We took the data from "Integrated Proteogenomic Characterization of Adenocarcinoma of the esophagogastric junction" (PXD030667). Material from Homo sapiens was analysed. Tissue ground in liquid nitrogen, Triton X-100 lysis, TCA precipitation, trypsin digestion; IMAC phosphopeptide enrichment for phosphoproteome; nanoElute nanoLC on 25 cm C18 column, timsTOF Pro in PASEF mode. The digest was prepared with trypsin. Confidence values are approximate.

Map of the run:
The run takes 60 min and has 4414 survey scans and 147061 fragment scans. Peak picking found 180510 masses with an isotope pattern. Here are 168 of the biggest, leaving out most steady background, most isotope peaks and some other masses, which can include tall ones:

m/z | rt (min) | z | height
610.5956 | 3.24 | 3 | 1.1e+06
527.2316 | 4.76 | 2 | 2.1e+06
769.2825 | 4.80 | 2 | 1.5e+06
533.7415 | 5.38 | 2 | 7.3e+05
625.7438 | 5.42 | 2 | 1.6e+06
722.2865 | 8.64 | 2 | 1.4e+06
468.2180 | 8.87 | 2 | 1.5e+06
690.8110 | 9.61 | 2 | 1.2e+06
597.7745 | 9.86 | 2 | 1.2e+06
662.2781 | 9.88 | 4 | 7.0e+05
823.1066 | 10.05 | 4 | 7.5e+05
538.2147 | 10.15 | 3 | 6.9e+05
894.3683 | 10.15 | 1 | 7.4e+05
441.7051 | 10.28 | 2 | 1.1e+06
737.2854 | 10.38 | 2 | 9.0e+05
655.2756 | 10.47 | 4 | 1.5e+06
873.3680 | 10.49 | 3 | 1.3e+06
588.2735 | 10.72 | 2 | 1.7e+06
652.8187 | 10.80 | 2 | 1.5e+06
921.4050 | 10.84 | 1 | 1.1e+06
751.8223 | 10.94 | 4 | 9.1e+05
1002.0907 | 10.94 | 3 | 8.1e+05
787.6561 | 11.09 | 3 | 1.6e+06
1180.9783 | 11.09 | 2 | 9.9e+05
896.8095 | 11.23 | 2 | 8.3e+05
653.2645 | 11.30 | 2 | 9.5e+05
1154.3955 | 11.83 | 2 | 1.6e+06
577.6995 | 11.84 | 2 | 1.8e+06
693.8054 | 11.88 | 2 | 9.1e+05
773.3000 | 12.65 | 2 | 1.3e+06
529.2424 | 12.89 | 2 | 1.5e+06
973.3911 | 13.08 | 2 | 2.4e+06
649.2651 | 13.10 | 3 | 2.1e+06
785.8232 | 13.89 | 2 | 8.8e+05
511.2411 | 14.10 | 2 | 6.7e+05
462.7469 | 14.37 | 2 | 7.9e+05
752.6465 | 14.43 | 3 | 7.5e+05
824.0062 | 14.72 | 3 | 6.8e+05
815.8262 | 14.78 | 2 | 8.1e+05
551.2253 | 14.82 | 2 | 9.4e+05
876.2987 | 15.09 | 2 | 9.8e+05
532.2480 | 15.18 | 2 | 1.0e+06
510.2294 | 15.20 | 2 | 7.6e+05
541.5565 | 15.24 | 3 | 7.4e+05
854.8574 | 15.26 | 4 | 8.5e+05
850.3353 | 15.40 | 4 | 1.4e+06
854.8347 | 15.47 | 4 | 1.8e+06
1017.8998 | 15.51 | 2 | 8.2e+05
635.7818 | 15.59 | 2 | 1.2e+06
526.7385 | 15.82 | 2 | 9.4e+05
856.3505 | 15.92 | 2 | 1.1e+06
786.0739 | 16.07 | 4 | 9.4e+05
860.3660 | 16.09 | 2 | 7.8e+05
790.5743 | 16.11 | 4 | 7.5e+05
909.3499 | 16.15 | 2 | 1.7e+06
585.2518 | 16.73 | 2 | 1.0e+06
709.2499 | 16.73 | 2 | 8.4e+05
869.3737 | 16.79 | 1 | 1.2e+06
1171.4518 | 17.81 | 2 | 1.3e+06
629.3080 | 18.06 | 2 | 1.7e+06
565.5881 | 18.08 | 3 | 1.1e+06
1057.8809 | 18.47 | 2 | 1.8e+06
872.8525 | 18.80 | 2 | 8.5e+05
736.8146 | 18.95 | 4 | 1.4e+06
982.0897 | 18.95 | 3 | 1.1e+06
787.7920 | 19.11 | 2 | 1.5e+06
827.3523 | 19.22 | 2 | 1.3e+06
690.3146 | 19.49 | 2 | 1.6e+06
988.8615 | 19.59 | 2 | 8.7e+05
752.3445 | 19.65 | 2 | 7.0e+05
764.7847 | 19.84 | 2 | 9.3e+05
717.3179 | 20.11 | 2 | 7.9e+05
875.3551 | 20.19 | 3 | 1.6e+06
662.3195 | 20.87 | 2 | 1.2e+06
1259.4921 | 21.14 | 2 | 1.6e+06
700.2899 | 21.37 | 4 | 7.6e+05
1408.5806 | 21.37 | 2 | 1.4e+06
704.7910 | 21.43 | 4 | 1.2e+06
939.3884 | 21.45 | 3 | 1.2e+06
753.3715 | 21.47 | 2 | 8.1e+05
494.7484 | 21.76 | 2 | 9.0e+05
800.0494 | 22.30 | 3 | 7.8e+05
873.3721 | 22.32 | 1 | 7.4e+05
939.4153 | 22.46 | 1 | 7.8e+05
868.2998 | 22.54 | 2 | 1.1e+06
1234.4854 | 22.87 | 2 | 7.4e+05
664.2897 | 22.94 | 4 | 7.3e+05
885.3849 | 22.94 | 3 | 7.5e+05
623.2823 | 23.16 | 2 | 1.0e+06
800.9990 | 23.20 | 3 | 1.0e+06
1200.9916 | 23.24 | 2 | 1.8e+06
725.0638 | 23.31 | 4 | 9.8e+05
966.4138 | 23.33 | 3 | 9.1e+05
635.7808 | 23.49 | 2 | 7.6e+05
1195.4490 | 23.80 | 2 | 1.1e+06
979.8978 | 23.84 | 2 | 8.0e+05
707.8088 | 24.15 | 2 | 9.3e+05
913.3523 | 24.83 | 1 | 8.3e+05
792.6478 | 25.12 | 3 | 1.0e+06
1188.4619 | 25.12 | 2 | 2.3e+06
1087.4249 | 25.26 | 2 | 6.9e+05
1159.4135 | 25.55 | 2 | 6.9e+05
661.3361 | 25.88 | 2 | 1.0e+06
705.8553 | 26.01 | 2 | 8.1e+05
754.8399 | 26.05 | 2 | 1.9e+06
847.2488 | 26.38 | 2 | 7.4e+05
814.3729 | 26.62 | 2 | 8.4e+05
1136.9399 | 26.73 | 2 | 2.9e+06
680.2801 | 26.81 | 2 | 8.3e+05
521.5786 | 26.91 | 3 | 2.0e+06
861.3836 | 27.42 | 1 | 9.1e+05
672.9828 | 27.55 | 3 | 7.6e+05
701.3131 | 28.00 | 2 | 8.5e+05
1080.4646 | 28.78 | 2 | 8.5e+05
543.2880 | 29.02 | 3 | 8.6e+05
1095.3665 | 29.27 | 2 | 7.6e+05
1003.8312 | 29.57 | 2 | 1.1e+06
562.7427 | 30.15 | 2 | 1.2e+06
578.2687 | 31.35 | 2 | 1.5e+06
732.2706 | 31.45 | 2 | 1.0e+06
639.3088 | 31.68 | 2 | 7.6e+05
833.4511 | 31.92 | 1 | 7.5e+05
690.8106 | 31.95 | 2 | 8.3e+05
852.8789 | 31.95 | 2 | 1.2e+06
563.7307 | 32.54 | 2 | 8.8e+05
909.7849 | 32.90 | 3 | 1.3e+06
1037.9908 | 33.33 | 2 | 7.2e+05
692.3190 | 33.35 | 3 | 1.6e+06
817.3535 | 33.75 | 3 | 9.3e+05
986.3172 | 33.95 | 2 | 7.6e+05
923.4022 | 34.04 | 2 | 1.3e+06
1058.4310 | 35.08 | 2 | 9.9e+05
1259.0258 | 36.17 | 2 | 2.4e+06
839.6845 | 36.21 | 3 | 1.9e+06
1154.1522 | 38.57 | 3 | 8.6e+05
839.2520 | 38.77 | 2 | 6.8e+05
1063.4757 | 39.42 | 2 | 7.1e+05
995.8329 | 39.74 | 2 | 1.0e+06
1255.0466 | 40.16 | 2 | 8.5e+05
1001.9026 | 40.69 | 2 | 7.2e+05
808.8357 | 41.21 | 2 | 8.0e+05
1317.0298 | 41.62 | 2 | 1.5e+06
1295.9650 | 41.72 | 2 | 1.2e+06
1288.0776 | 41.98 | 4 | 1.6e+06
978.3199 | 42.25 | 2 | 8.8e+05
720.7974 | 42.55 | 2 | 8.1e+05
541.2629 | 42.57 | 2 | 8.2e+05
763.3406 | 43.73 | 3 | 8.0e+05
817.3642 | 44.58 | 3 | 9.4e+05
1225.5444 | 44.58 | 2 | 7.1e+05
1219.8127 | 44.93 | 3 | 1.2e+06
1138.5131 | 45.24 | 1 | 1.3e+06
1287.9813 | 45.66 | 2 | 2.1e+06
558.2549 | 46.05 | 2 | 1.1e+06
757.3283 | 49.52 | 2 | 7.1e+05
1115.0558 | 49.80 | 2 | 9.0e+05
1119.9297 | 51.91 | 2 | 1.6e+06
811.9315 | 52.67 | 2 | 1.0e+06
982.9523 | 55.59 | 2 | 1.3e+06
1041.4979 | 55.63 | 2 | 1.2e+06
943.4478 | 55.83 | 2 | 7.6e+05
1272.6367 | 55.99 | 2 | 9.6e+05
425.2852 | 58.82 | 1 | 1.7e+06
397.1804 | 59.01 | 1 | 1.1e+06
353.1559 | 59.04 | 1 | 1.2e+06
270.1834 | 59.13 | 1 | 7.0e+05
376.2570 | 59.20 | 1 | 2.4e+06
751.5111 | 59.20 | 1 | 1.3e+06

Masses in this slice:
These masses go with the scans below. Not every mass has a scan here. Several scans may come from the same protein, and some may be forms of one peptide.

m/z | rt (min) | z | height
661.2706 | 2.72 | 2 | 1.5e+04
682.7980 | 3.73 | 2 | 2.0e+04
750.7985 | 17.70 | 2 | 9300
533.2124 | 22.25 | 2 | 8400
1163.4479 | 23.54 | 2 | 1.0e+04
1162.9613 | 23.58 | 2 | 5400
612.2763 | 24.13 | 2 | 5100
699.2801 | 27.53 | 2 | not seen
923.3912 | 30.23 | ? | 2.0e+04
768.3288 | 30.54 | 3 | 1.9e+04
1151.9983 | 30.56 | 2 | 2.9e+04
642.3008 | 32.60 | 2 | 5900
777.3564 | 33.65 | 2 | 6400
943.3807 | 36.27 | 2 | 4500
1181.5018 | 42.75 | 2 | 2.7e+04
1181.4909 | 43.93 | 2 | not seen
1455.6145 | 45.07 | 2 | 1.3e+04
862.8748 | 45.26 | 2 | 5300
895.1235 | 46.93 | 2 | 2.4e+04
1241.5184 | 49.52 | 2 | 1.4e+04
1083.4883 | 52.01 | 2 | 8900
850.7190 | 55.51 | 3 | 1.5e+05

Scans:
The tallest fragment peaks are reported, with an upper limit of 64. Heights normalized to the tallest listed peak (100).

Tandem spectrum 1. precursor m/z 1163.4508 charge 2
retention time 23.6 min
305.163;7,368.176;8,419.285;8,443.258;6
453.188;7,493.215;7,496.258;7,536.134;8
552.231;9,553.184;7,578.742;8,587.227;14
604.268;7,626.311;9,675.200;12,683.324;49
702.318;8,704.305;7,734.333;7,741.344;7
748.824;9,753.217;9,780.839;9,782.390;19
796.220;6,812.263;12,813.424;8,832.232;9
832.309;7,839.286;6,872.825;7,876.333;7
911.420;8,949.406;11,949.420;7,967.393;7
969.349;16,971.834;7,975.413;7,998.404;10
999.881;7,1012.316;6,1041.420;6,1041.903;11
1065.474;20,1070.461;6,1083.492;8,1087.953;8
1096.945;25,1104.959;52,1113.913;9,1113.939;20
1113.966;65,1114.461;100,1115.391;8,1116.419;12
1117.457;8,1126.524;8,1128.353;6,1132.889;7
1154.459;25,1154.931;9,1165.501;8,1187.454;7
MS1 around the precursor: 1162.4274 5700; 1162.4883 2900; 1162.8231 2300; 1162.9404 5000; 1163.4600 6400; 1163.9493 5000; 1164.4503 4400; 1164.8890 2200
Sequence: DQS[Phospho]SWQNSDASQEVGGHQER via the M+1 peak [0.30]; else DQSS[Phospho]WQNSDASQEVGGHQER via the M+1 peak [0.25]; else DQSSWQNS[Phospho]DASQEVGGHQER via the M+1 peak [0.15]; else another sequence or form [0.30]
Labelled peaks, taking the likeliest candidate:
y6: 683.324
y7 +V: 782.390
y10 +SQE: 1126.524
y18++: 1041.420
b6: 812.263
b9 +NSD: 1128.353
y14-NH3++: 748.824
y17-NH3++: 949.406
y19-NH3++: 1096.945
p-H3PO4++: 1113.966
p-NH3++: 1154.459
p-H3PO4++ isotope: 1114.461

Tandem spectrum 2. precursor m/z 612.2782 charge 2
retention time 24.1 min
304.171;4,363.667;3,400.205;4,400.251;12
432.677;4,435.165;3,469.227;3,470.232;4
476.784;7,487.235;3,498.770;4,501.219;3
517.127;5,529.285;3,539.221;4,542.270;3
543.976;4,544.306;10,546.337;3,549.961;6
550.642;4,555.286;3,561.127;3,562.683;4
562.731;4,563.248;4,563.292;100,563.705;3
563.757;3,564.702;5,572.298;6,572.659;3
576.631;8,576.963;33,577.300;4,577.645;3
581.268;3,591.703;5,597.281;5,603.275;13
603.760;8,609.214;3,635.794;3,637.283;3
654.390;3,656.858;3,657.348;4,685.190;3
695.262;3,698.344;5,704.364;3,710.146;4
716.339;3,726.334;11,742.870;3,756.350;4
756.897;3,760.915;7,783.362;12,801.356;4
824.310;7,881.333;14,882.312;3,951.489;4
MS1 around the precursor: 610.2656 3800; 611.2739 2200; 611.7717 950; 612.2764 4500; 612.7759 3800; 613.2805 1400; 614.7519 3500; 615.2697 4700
Sequence: RGWS[Phospho]QEGPVK [0.99]
Labelled peaks:
y4: 400.251
y5 +E: 529.285
y6 +Q: 657.348
b3 +RGW: 400.205
b5 +S[Phospho]Q: 695.262
b6 +E: 824.310
b7 +G: 881.333
b9++ +PV: 539.221
b4-H3PO4: 469.227
b5-H3PO4: 597.281
b6-H3PO4: 726.334
b6-H3PO4++: 363.667
b7-H3PO4: 783.362
p-H3PO4++: 563.292
p-H2O++: 603.275
p-NH3++: 603.760

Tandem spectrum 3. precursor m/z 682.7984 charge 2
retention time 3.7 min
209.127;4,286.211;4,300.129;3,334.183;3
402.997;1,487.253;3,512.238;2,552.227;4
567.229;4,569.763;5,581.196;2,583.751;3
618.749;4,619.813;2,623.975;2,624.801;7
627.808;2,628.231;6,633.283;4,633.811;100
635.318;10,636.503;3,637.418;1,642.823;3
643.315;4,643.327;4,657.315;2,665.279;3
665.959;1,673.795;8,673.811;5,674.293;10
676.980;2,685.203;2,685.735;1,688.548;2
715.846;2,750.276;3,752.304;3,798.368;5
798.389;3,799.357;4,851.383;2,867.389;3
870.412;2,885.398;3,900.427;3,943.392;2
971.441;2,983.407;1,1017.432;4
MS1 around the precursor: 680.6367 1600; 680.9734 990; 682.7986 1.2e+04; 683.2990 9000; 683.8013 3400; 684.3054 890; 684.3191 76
Sequence: KRDS[Phospho]QGTYSSR [0.90]
Labelled peaks:
y4: 512.238
y7 +QGT: 798.368
y10++ +RDS[Phospho]: 618.749
b4: 567.229
b6 +QG: 752.304
b9++ +TYS: 552.227
y8-H3PO4: 867.389
y10-H3PO4++: 569.763
p-H3PO4++: 633.811
p-H2O++: 673.795
p-H2O++ isotope: 674.293

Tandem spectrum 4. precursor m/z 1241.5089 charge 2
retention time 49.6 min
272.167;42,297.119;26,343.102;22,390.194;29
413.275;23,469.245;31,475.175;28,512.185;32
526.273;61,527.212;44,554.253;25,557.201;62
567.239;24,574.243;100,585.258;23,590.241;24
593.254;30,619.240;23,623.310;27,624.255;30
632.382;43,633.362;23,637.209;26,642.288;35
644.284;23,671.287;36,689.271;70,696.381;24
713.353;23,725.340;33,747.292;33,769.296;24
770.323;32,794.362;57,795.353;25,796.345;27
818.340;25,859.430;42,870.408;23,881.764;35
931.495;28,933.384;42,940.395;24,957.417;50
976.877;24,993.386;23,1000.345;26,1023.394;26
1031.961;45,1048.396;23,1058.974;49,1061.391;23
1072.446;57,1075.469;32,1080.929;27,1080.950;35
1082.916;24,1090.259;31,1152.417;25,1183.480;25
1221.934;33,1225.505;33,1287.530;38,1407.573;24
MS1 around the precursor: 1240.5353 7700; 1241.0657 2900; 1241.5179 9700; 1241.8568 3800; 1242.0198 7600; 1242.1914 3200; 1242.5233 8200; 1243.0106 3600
Sequence: SFSPSSWC[Carbamidomethyl]QGASQDYGLGGAS[Phospho]PR [0.90]
Labelled peaks:
y2 +PR: 272.167
y5 +GAS[Phospho]: 567.239
y6 +G: 624.255
y8 +GL: 794.362
y9 +Y: 957.417
y10 +D: 1072.446
y12 +SQ: 1287.530
y12++: 644.284
y20++: 1080.950
b6: 593.254
y5-H3PO4: 469.245
y6-H3PO4: 526.273
y8-H3PO4: 696.381
y9-H3PO4: 859.430
y9-NH3: 940.395
y11-NH3: 1183.480
y13-NH3++: 671.287
y19-H2O++: 1023.394
y20-H3PO4++: 1031.961
y21-H3PO4++: 1075.469
int. WC[Carbamidomethyl]Q: 475.175

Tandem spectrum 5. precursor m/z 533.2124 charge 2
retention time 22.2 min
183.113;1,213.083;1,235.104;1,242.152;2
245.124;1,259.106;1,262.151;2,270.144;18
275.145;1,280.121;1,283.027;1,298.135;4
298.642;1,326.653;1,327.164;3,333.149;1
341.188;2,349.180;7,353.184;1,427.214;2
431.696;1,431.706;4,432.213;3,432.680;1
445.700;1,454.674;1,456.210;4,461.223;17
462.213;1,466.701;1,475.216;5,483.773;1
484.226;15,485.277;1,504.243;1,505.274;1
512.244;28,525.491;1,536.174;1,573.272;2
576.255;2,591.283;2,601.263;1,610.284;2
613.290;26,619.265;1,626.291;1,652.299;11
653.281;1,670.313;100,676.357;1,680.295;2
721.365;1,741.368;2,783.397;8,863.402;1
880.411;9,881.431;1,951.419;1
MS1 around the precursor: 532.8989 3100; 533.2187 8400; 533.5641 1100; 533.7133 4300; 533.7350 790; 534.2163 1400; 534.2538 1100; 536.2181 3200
Sequence: DS[Phospho]LGTYSSR [0.99]
Labelled peaks:
y2 +SR: 262.151
y3 +S: 349.180
y4 +Y: 512.244
y5 +T: 613.290
y6 +G: 670.313
y7 +L: 783.397
b2 +DS[Phospho]: 283.027
y2-NH3: 245.124
y5-NH3++: 298.642
y6-H2O: 652.299
y6-NH3: 653.281
y6-H2O++: 326.653
y8-H2O++: 466.701
b3-H3PO4: 298.135
b5-H3PO4: 456.210
b5-H2O: 536.174
b6-H3PO4: 619.265
p-H3PO4++: 484.226

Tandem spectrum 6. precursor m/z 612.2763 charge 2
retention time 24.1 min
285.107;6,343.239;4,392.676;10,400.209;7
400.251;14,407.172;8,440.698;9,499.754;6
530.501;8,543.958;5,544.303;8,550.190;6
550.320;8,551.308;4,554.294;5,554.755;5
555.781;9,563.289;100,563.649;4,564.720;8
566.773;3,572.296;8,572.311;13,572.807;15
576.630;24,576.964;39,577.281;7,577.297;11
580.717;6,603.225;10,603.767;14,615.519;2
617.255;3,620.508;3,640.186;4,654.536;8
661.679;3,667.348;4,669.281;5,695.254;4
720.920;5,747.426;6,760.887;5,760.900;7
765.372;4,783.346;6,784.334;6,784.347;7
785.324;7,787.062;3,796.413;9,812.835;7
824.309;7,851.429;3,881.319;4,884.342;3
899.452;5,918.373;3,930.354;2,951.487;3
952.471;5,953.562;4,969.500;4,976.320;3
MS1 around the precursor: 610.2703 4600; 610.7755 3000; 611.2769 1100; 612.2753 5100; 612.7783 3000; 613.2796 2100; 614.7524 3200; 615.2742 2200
Sequence: RGWS[Phospho]QEGPVK [0.25]; else another sequence or form [0.75]
Labelled peaks:
y3 +PVK: 343.239
y4 +G: 400.251
b3 +RGW: 400.209
b5 +S[Phospho]Q: 695.254
b6 +E: 824.309
b7 +G: 881.319
b4-NH3: 550.190
b7-H3PO4: 783.346
b8-H3PO4++: 440.698
p-H3PO4++: 563.289
p-NH3++: 603.767

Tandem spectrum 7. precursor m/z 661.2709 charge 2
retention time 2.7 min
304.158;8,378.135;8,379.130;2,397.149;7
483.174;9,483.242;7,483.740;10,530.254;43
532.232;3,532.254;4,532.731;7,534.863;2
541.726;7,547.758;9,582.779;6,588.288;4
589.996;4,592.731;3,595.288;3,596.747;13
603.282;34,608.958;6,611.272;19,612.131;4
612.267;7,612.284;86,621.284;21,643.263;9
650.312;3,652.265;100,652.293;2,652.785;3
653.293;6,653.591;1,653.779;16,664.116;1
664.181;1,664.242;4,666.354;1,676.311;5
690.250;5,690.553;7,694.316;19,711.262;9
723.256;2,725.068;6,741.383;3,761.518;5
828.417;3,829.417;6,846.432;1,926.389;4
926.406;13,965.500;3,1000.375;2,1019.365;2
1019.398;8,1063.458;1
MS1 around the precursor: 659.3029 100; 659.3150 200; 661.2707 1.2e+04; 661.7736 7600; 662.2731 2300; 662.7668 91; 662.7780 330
Sequence: EEHSKT[Phospho]PEER [0.99]
Labelled peaks:
y2 +ER: 304.158
y4 +PE: 530.254
y5 +T[Phospho]: 711.262
y7 +SK: 926.406
y8 +H: 1063.458
y8++: 532.232
y9++ +E: 596.747
b4: 483.174
b5 +K: 611.272
y6-H3PO4: 741.383
y7-H3PO4: 828.417
y8-H3PO4++: 483.242
y9-H3PO4++: 547.758
b3-H2O: 378.135
b6-H3PO4: 694.316
b8-H2O: 1000.375
p-H3PO4++: 612.284
p-H2O++: 652.265

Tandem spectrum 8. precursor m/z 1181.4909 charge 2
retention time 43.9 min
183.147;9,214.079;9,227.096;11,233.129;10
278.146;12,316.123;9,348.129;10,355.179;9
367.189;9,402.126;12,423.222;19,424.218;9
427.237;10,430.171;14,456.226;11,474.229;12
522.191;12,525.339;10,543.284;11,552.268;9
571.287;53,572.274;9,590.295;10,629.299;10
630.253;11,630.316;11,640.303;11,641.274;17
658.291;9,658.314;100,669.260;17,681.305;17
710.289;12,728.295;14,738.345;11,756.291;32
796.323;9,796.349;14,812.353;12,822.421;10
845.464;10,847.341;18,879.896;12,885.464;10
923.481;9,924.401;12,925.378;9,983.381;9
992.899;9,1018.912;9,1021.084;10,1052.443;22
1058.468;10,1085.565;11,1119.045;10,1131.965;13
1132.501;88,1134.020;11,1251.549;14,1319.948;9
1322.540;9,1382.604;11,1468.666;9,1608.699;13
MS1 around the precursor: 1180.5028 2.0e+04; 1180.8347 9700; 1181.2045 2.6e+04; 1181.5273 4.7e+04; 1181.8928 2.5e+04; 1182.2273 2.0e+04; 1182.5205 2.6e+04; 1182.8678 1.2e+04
Sequence: PLS[Phospho]SGFSPEEAQQQDEEFEK [0.50]; else PLSS[Phospho]GFSPEEAQQQDEEFEK [0.45]
Labelled peaks, taking the likeliest candidate:
y3 +FEK: 423.222
y4 +E: 552.268
y5 +E: 681.305
y6 +D: 796.349
y7 +Q: 924.401
y8 +Q: 1052.443
y10 +AQ: 1251.549
b5: 522.191
b6 +F: 669.260
b7 +S: 756.291
b4-H3PO4: 367.189
b5-H3PO4: 424.218
b6-H3PO4: 571.287
b7-H3PO4: 658.314
b14-H3PO4: 1468.666
a2: 183.147
a7: 728.295
p-H3PO4++: 1132.501

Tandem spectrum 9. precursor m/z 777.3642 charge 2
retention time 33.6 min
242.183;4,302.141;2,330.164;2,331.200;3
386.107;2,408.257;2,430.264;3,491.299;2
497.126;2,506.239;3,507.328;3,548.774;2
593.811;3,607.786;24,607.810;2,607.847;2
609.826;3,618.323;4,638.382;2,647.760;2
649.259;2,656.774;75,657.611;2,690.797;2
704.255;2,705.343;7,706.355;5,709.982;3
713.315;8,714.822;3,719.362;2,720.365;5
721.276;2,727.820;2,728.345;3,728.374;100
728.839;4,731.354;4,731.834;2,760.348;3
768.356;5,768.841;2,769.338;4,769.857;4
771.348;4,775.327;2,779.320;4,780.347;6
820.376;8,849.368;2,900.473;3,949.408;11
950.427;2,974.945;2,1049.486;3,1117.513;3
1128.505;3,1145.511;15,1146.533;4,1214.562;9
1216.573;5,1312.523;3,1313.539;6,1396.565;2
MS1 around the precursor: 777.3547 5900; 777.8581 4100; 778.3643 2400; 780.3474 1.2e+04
Sequence: KIPS[Phospho]VEDSLGEGSR [0.99]
Labelled peaks:
y6: 618.323
y7 +S: 705.343
y8 +D: 820.376
y9 +E: 949.408
y12 +PS[Phospho]V: 1312.523
y12++: 656.774
y13++ +I: 713.315
b2 +KI: 242.183
b4 +PS[Phospho]: 506.239
b7 +VED: 849.368
b9 +SL: 1049.486
y3-NH3: 302.141
y11-H3PO4: 1117.513
y12-H3PO4: 1214.562
y12-H3PO4++: 607.786
y12-H2O++: 647.760
b4-H3PO4: 408.257
b5-H3PO4: 507.328
p-H3PO4++: 728.374
p-H2O++: 768.356
p-NH3++: 768.841

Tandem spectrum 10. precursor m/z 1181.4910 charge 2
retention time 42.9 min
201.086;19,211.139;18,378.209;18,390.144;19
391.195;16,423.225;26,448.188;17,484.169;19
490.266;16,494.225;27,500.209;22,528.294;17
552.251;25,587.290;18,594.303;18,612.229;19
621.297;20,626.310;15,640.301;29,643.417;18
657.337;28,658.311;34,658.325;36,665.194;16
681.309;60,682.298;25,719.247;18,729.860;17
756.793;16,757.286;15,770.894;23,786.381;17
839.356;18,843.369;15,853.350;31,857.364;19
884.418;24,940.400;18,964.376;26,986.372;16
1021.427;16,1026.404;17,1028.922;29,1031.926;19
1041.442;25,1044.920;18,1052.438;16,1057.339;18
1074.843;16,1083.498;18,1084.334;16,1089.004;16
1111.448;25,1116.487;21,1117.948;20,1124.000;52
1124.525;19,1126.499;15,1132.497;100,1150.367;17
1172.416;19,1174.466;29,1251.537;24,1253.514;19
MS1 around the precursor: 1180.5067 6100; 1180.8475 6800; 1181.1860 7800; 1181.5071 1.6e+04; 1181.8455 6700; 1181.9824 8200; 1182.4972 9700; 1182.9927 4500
Sequence: PLSSGFS[Phospho]PEEAQQQDEEFEK [0.45]; else PLSS[Phospho]GFSPEEAQQQDEEFEK [0.05]; else PLS[Phospho]SGFSPEEAQQQDEEFEK [0.05]; else another sequence or form [0.45]
Labelled peaks, taking the likeliest candidate:
y3 +FEK: 423.225
y5 +EE: 681.309
y8 +QQD: 1052.438
y10 +AQ: 1251.537
b8: 853.350
b10 +EE: 1111.448
y11-NH3++: 682.298
y16-H3PO4++: 940.400
b7-H3PO4: 658.325
b9-H3PO4: 884.418
b9-H2O: 964.376
p-H3PO4++: 1132.497
int. QQQD: 500.209

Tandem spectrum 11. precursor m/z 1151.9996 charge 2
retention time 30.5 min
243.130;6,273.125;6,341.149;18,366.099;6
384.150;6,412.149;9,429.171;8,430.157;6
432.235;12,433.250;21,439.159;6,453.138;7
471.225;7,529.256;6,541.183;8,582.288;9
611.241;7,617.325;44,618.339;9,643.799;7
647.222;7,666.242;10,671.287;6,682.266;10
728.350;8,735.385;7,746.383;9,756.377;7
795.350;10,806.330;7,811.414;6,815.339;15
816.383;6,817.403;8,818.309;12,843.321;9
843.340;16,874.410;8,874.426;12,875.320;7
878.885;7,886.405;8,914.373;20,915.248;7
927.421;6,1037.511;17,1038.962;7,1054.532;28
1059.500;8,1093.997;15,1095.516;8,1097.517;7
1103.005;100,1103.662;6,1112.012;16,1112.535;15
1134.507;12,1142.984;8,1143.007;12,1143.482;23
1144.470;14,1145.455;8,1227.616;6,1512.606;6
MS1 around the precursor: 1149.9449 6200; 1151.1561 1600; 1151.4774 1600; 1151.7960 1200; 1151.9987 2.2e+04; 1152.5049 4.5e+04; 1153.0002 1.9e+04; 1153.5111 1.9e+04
Sequence: RDS[Phospho]LGAYASQDANEQGQDLGK [0.85]; else another sequence or form [0.15]
Labelled peaks:
y6: 617.325
y8 +EQ: 874.426
y10 +AN: 1059.500
b7: 843.340
b8 +A: 914.373
y7-NH3: 728.350
a7: 815.339
p-H3PO4++: 1103.005
p-H2O++: 1142.984
p-NH3++: 1143.482
int. QDAN: 429.171
int. DANE: 430.157
int. DS[Phospho]LG: 453.138

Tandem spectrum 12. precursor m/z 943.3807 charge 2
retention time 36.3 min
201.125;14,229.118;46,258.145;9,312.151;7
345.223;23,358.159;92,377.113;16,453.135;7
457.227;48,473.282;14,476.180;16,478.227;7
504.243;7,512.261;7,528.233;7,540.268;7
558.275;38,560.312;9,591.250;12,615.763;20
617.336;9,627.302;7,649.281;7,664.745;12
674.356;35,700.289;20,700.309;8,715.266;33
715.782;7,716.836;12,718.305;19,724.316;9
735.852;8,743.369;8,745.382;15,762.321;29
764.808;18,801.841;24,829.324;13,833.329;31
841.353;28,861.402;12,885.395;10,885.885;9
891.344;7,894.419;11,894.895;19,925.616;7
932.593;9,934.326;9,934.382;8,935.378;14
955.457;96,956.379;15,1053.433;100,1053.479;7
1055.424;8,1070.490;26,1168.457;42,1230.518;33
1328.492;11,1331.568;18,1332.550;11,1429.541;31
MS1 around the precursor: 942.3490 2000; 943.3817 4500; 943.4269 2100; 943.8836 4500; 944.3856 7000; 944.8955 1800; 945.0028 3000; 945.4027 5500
Sequence: DLEVTC[Carbamidomethyl]DPDS[Phospho]GGSQGLR [0.99]
Labelled peaks:
y3 +GLR: 345.223
y4 +Q: 473.282
y5 +S: 560.312
y6 +G: 617.336
y7 +G: 674.356
y8 +S[Phospho]: 841.353
y9 +D: 956.379
y10 +P: 1053.433
y11 +D: 1168.457
y12 +C[Carbamidomethyl]: 1328.492
y12++: 664.745
y13 +T: 1429.541
y13++: 715.266
y14++ +V: 764.808
y15++ +E: 829.324
b2 +DL: 229.118
b3 +E: 358.159
b4 +V: 457.227
b5 +T: 558.275
b6 +C[Carbamidomethyl]: 718.305
b7 +D: 833.329
y8-H3PO4: 743.369
y10-H3PO4: 955.457
y10-H3PO4++: 478.227
y11-H3PO4: 1070.490
y12-H3PO4: 1230.518
y12-H3PO4++: 615.763
y13-H3PO4: 1331.568
b5-H2O: 540.268
b6-H2O: 700.289
a2: 201.125
p-H2O++: 934.382
int. TC[Carbamidomethyl]D: 377.113
int. VTC[Carbamidomethyl]D: 476.180

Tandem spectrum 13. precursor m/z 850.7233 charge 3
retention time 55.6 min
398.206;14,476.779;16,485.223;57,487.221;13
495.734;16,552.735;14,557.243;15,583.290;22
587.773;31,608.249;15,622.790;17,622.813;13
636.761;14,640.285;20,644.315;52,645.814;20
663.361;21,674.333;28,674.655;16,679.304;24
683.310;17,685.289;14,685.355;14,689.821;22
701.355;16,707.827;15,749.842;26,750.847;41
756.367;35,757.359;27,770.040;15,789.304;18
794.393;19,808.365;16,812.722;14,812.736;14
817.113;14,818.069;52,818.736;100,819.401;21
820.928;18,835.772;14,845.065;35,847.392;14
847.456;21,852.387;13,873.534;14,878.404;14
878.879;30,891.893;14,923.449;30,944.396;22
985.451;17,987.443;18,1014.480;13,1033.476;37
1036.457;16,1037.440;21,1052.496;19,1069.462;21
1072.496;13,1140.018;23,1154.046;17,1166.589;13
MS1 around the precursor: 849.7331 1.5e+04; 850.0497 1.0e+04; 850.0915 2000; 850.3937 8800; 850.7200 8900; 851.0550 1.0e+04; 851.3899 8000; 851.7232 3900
Sequence: C[Carbamidomethyl]PARPPPSGS[Phospho]QGLLEEMLAASSSK [0.50]; else C[Carbamidomethyl]PARPPPS[Phospho]GSQGLLEEMLAASSSK [0.40]
Labelled peaks, taking the likeliest candidate:
y7: 663.361
y8 +M: 794.393
y9 +E: 923.449
y10 +E: 1052.496
y11++ +L: 583.290
y20++: 1033.476
b4: 485.223
b11++: 608.249
b12++ +G: 636.761
b14++ +LL: 749.842
b16++ +EE: 878.879
b17++ +M: 944.396
b19++ +LA: 1036.457
b12-H3PO4++: 587.773
b13-H3PO4++: 644.315
p-H3PO4+++: 818.069
p-NH3+++: 845.065

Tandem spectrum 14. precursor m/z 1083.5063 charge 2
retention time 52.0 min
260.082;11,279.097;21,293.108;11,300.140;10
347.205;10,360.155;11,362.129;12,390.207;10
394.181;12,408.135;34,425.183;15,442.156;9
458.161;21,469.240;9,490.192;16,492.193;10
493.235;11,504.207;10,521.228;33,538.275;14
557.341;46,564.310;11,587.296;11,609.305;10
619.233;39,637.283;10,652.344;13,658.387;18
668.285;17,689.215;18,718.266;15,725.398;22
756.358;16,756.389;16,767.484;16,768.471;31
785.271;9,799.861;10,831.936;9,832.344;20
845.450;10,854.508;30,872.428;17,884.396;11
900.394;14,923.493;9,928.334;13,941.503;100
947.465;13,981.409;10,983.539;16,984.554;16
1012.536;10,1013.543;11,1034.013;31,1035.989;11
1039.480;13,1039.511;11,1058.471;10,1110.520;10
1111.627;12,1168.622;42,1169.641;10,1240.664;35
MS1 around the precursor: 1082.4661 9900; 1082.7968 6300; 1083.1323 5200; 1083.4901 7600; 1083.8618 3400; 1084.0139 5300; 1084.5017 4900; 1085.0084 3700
Sequence: YES[Phospho]QEPLAGQESPLPLATR [0.99]
Labelled peaks:
y3 +ATR: 347.205
y5 +PL: 557.341
y7 +PL: 767.484
y8 +S: 854.508
y9 +E: 983.539
y10 +Q: 1111.627
y11 +G: 1168.622
y14++ +PLA: 725.398
b2 +YE: 293.108
y16-NH3++: 845.450
b3-H3PO4: 362.129
b4-H3PO4: 490.192
b5-H3PO4: 619.233
b8-H3PO4: 900.394

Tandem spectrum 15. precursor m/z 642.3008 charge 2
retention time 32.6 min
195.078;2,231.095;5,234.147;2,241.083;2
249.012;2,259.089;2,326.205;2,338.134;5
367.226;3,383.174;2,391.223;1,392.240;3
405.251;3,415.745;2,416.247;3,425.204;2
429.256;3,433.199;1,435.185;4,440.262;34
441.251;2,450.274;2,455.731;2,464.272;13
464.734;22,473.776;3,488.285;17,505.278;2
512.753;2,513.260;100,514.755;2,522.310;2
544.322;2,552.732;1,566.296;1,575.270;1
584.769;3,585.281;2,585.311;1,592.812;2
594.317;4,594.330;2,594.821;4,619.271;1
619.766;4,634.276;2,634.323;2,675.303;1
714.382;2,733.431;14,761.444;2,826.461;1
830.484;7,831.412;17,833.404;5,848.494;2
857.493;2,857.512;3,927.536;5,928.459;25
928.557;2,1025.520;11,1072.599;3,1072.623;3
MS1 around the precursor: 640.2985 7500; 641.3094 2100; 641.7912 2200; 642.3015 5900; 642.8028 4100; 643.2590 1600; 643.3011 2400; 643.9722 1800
Sequence: EEPPPLT[Phospho]PPAR [0.90]
Labelled peaks:
y4: 440.262
y7 +PLT[Phospho]: 831.412
y8 +P: 928.459
y8++: 464.734
y9 +P: 1025.520
y9++: 513.260
b2 +EE: 259.089
y7-H3PO4: 733.431
y7-H3PO4++: 367.226
y8-H3PO4: 830.484
y8-H3PO4++: 415.745
y8-H2O++: 455.731
y9-H3PO4: 927.536
y9-H3PO4++: 464.272
b2-H2O: 241.083
b3-H2O: 338.134
b4-H2O: 435.185
a2: 231.095

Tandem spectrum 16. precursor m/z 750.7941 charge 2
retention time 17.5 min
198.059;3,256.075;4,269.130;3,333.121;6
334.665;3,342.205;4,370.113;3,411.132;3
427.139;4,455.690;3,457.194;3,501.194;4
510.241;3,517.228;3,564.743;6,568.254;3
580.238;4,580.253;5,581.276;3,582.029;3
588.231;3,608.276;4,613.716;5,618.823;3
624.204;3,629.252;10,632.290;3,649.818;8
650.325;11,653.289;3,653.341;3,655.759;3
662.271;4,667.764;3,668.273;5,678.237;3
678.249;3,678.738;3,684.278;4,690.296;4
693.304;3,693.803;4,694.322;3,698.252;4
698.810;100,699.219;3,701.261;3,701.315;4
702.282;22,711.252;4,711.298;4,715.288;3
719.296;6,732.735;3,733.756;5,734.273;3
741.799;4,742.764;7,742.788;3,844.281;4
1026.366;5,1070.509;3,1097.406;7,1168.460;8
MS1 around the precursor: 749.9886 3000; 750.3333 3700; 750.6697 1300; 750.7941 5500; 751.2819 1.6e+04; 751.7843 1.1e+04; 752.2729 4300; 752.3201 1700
Sequence: NM[Oxidation]APGAVC[Carbamidomethyl]SPGES[Phospho]K [0.35]; else NM[Oxidation]APGAVC[Carbamidomethyl]S[Phospho]PGESK [0.25]; else another sequence or form [0.40]
Labelled peaks, taking the likeliest candidate:
y7: 844.281
y11: 1168.460
b3 +NM[Oxidation]A: 333.121
y11-H3PO4: 1070.509
p-H2O++: 741.799

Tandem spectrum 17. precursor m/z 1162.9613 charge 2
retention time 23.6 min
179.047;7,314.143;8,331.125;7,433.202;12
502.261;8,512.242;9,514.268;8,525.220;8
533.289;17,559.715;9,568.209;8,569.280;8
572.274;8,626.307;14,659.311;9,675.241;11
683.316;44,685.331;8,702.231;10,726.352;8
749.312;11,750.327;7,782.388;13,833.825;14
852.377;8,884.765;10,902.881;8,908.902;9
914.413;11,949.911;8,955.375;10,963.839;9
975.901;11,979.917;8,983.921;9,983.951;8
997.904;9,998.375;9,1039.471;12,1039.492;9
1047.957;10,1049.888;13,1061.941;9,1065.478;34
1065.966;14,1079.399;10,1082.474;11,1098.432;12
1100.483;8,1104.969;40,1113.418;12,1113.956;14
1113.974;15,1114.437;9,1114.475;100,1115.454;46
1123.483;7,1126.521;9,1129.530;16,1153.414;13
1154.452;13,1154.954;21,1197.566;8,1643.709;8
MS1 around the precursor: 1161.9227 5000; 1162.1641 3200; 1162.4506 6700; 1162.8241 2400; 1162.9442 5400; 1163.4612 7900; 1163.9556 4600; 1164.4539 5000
Sequence: DQSS[Phospho]WQNSDASQEVGGHQER [0.55]; else DQSSWQNS[Phospho]DASQEVGGHQER [0.30]
Labelled peaks, taking the likeliest candidate:
y4: 569.280
y5 +G: 626.307
y6 +G: 683.316
y7 +V: 782.388
y9 +QE: 1039.492
y10 +S: 1126.521
y11 +A: 1197.566
y16++: 914.413
y17++ +S[Phospho]: 997.904
b3 +DQS: 331.125
p-H3PO4++: 1113.974
p-NH3++: 1154.452
p-NH3++ isotope: 1154.954

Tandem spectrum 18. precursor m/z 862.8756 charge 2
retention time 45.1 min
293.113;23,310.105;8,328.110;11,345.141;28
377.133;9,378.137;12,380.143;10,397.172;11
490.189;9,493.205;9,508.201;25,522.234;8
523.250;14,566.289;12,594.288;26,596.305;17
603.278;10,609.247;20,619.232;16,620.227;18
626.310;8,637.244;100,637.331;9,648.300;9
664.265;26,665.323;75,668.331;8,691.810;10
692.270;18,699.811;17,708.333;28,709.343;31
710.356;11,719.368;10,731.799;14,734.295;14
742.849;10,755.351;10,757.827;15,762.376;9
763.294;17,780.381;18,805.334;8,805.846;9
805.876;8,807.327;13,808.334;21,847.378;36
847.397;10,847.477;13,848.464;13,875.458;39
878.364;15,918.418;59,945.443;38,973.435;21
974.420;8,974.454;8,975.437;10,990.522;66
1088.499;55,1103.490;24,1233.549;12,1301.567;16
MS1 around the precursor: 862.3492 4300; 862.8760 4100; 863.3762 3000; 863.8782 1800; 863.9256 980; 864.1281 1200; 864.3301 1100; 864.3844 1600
Sequence: YESQEPLAGQES[Phospho]PLP [0.99]
Labelled peaks:
y4: 493.205
y7 +GQE: 807.327
y8 +A: 878.364
y10 +PL: 1088.499
b2 +YE: 293.113
b3 +S: 380.143
b4 +Q: 508.201
b5 +E: 637.244
b6 +P: 734.295
b7 +L: 847.378
b8 +A: 918.418
b9 +G: 975.437
b10 +Q: 1103.490
y7-H3PO4: 709.343
y8-H3PO4: 780.381
y9-H2O: 973.435
y9-NH3: 974.420
y10-H3PO4: 990.522
b4-H2O: 490.189
b5-H2O: 619.232
b12-H3PO4: 1301.567
a5: 609.247
int. ESQ: 345.141
int. PLAGQE: 596.305

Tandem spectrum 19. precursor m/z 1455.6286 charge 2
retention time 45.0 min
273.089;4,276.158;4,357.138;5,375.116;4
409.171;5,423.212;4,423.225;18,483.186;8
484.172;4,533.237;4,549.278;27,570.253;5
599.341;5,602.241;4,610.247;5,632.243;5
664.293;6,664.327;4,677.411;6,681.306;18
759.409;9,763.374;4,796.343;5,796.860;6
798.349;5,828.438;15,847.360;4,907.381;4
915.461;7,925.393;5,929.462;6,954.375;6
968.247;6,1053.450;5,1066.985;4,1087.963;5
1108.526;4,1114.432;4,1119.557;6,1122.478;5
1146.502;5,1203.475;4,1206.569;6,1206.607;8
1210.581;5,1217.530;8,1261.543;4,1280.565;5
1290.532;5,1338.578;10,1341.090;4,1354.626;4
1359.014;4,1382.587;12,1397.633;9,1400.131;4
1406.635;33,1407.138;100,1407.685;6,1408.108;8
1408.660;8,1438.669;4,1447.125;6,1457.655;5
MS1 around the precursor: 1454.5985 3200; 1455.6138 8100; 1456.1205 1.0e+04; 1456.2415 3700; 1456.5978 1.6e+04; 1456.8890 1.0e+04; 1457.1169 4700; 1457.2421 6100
Sequence: SFGTRPLS[Phospho]SGFSPEEAQQQDEEFEK [0.60]; else SFGTRPLSS[Phospho]GFSPEEAQQQDEEFEK [0.35]
Labelled peaks, taking the likeliest candidate:
y2 +EK: 276.158
y3 +F: 423.225
y5 +EE: 681.306
y6 +D: 796.343
y14++: 847.360
y23++: 1338.578
b5: 549.278
b7 +PL: 759.409
b11: 1217.530
b24++: 1382.587
y5-NH3: 664.293
y7-NH3: 907.381
b8-H3PO4: 828.438
b9-H3PO4: 915.461
b10-NH3: 1053.450
b11-H3PO4: 1119.557
b12-H3PO4: 1206.607
p-H3PO4++: 1406.635
p-NH3++: 1447.125
p-H3PO4++ isotope: 1407.138

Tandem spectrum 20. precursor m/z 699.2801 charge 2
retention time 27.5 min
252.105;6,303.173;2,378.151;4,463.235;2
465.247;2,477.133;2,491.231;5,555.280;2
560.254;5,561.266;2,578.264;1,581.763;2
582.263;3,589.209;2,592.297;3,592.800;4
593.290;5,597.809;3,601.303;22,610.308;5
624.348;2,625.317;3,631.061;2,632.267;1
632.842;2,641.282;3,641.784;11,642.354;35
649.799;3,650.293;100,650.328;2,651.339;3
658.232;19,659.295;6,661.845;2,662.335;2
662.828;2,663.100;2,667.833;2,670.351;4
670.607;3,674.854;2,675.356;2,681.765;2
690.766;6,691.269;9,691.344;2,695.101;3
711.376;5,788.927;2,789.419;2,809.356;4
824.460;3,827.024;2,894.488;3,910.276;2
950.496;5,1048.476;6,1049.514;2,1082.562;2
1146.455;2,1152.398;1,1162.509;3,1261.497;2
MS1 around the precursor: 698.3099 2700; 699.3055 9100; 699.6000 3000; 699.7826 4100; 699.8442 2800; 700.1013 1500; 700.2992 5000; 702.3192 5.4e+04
Sequence: HNGS[Phospho]LS[Phospho]PGLEAR [0.99]
Labelled peaks:
y6: 642.354
y7 +S[Phospho]: 809.356
y10 +GS[Phospho]L: 1146.455
b2 +HN: 252.105
b5 +GS[Phospho]L: 589.209
b8 +S[Phospho]PG: 910.276
b10 +LE: 1152.398
y6-H2O: 624.348
y6-NH3: 625.317
y7-H3PO4: 711.376
y8-H3PO4: 824.460
y10-H3PO4: 1048.476
y11-H3PO4: 1162.509
y11-H3PO4++: 581.763
b4-H3PO4: 378.151
b5-H3PO4: 491.231
b6-H3PO4: 658.232
p-H3PO4++: 650.293
p-NH3++: 690.766
p-NH3++ isotope: 691.269

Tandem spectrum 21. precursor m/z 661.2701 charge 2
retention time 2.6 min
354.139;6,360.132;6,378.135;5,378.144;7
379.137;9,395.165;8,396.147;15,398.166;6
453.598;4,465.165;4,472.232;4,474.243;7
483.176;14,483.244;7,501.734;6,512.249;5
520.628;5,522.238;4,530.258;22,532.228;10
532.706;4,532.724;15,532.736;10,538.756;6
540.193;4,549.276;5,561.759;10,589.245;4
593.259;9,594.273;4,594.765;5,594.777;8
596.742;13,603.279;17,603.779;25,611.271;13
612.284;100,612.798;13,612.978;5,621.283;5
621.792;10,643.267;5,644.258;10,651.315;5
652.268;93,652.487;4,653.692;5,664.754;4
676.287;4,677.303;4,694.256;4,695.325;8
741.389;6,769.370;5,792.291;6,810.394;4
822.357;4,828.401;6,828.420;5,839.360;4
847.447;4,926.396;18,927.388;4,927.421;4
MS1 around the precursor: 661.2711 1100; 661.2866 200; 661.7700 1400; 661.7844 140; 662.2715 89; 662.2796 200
The same precursor as scan 7 and at about the same time. The peaks in common include that scan's b4, b5, y4, y7, y8++ and y9++.
Sequence: EEHSKT[Phospho]PEER [0.99]
Labelled peaks:
y4: 530.258
y6 +KT[Phospho]: 839.360
y7 +S: 926.396
y8++ +H: 532.228
y9++ +E: 596.742
b3 +EEH: 396.147
b4 +S: 483.176
b5 +K: 611.271
b6 +T[Phospho]: 792.291
y4-H2O: 512.249
y5-NH3: 694.256
y6-H3PO4: 741.389
y7-H3PO4: 828.420
y8-H3PO4++: 483.244
b3-H2O: 378.144
b4-H2O: 465.165
b5-H2O: 593.259
p-H3PO4++: 612.284
p-H2O++: 652.268
int. EHS: 354.139

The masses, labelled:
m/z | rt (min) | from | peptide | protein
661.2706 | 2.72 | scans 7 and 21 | EEHSKT[Phospho]PEER | TNKS1BP1
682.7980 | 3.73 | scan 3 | KRDS[Phospho]QGTYSSR | TNKS1BP1
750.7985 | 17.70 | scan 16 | NM[Oxidation]APGAVC[Carbamidomethyl]SPGES[Phospho]K (only a guess) | TNKS1BP1, if the peptide is right
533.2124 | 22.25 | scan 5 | DS[Phospho]LGTYSSR | TNKS1BP1
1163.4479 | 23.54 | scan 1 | DQS[Phospho]SWQNSDASQEVGGHQER via the M+1 peak (only a guess) | TNKS1BP1, if the peptide is right
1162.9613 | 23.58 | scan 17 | DQSS[Phospho]WQNSDASQEVGGHQER (site uncertain) | TNKS1BP1
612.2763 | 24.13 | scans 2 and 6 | RGWS[Phospho]QEGPVK | TNKS1BP1
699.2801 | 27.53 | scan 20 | HNGS[Phospho]LS[Phospho]PGLEAR | TNKS1BP1
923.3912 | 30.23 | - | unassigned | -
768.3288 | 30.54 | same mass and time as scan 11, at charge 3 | RDS[Phospho]LGAYASQDANEQGQDLGK | TNKS1BP1
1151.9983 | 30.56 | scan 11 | RDS[Phospho]LGAYASQDANEQGQDLGK | TNKS1BP1
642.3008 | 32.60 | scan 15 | EEPPPLT[Phospho]PPAR | TNKS1BP1
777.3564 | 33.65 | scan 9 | KIPS[Phospho]VEDSLGEGSR | TNKS1BP1
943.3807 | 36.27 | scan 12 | DLEVTC[Carbamidomethyl]DPDS[Phospho]GGSQGLR | TNKS1BP1
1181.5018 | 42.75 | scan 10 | PLSSGFS[Phospho]PEEAQQQDEEFEK (only a guess) | TNKS1BP1, if the peptide is right
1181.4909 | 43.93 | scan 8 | PLS[Phospho]SGFSPEEAQQQDEEFEK (site uncertain) | TNKS1BP1
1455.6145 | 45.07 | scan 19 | SFGTRPLS[Phospho]SGFSPEEAQQQDEEFEK (site uncertain) | TNKS1BP1
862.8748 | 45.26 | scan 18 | YESQEPLAGQES[Phospho]PLP | TNKS1BP1
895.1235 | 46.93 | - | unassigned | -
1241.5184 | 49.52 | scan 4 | SFSPSSWC[Carbamidomethyl]QGASQDYGLGGAS[Phospho]PR | TNKS1BP1
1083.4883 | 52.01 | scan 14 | YES[Phospho]QEPLAGQESPLPLATR | TNKS1BP1
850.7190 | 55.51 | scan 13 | C[Carbamidomethyl]PARPPPSGS[Phospho]QGLLEEMLAASSSK (site uncertain) | TNKS1BP1

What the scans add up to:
- Scans 2, 3, 4, 5, 7, 8, 9, 11, 12, 13, 14, 15, 17, 18, 19, 20 and 21: 16 peptides of 182 kDa tankyrase-1-binding protein (TNKS1BP1, Q9C0C2). These scans cover residues 125-135, 218-227, 234-243, 590-608, 742-764, 848-858, 871-879, 891-911, 976-1014, 1044-1063, 1319-1335, 1380-1391 and 1443-1466 of its 1729 residues. Scans 1, 6, 10 and 16 may belong here too.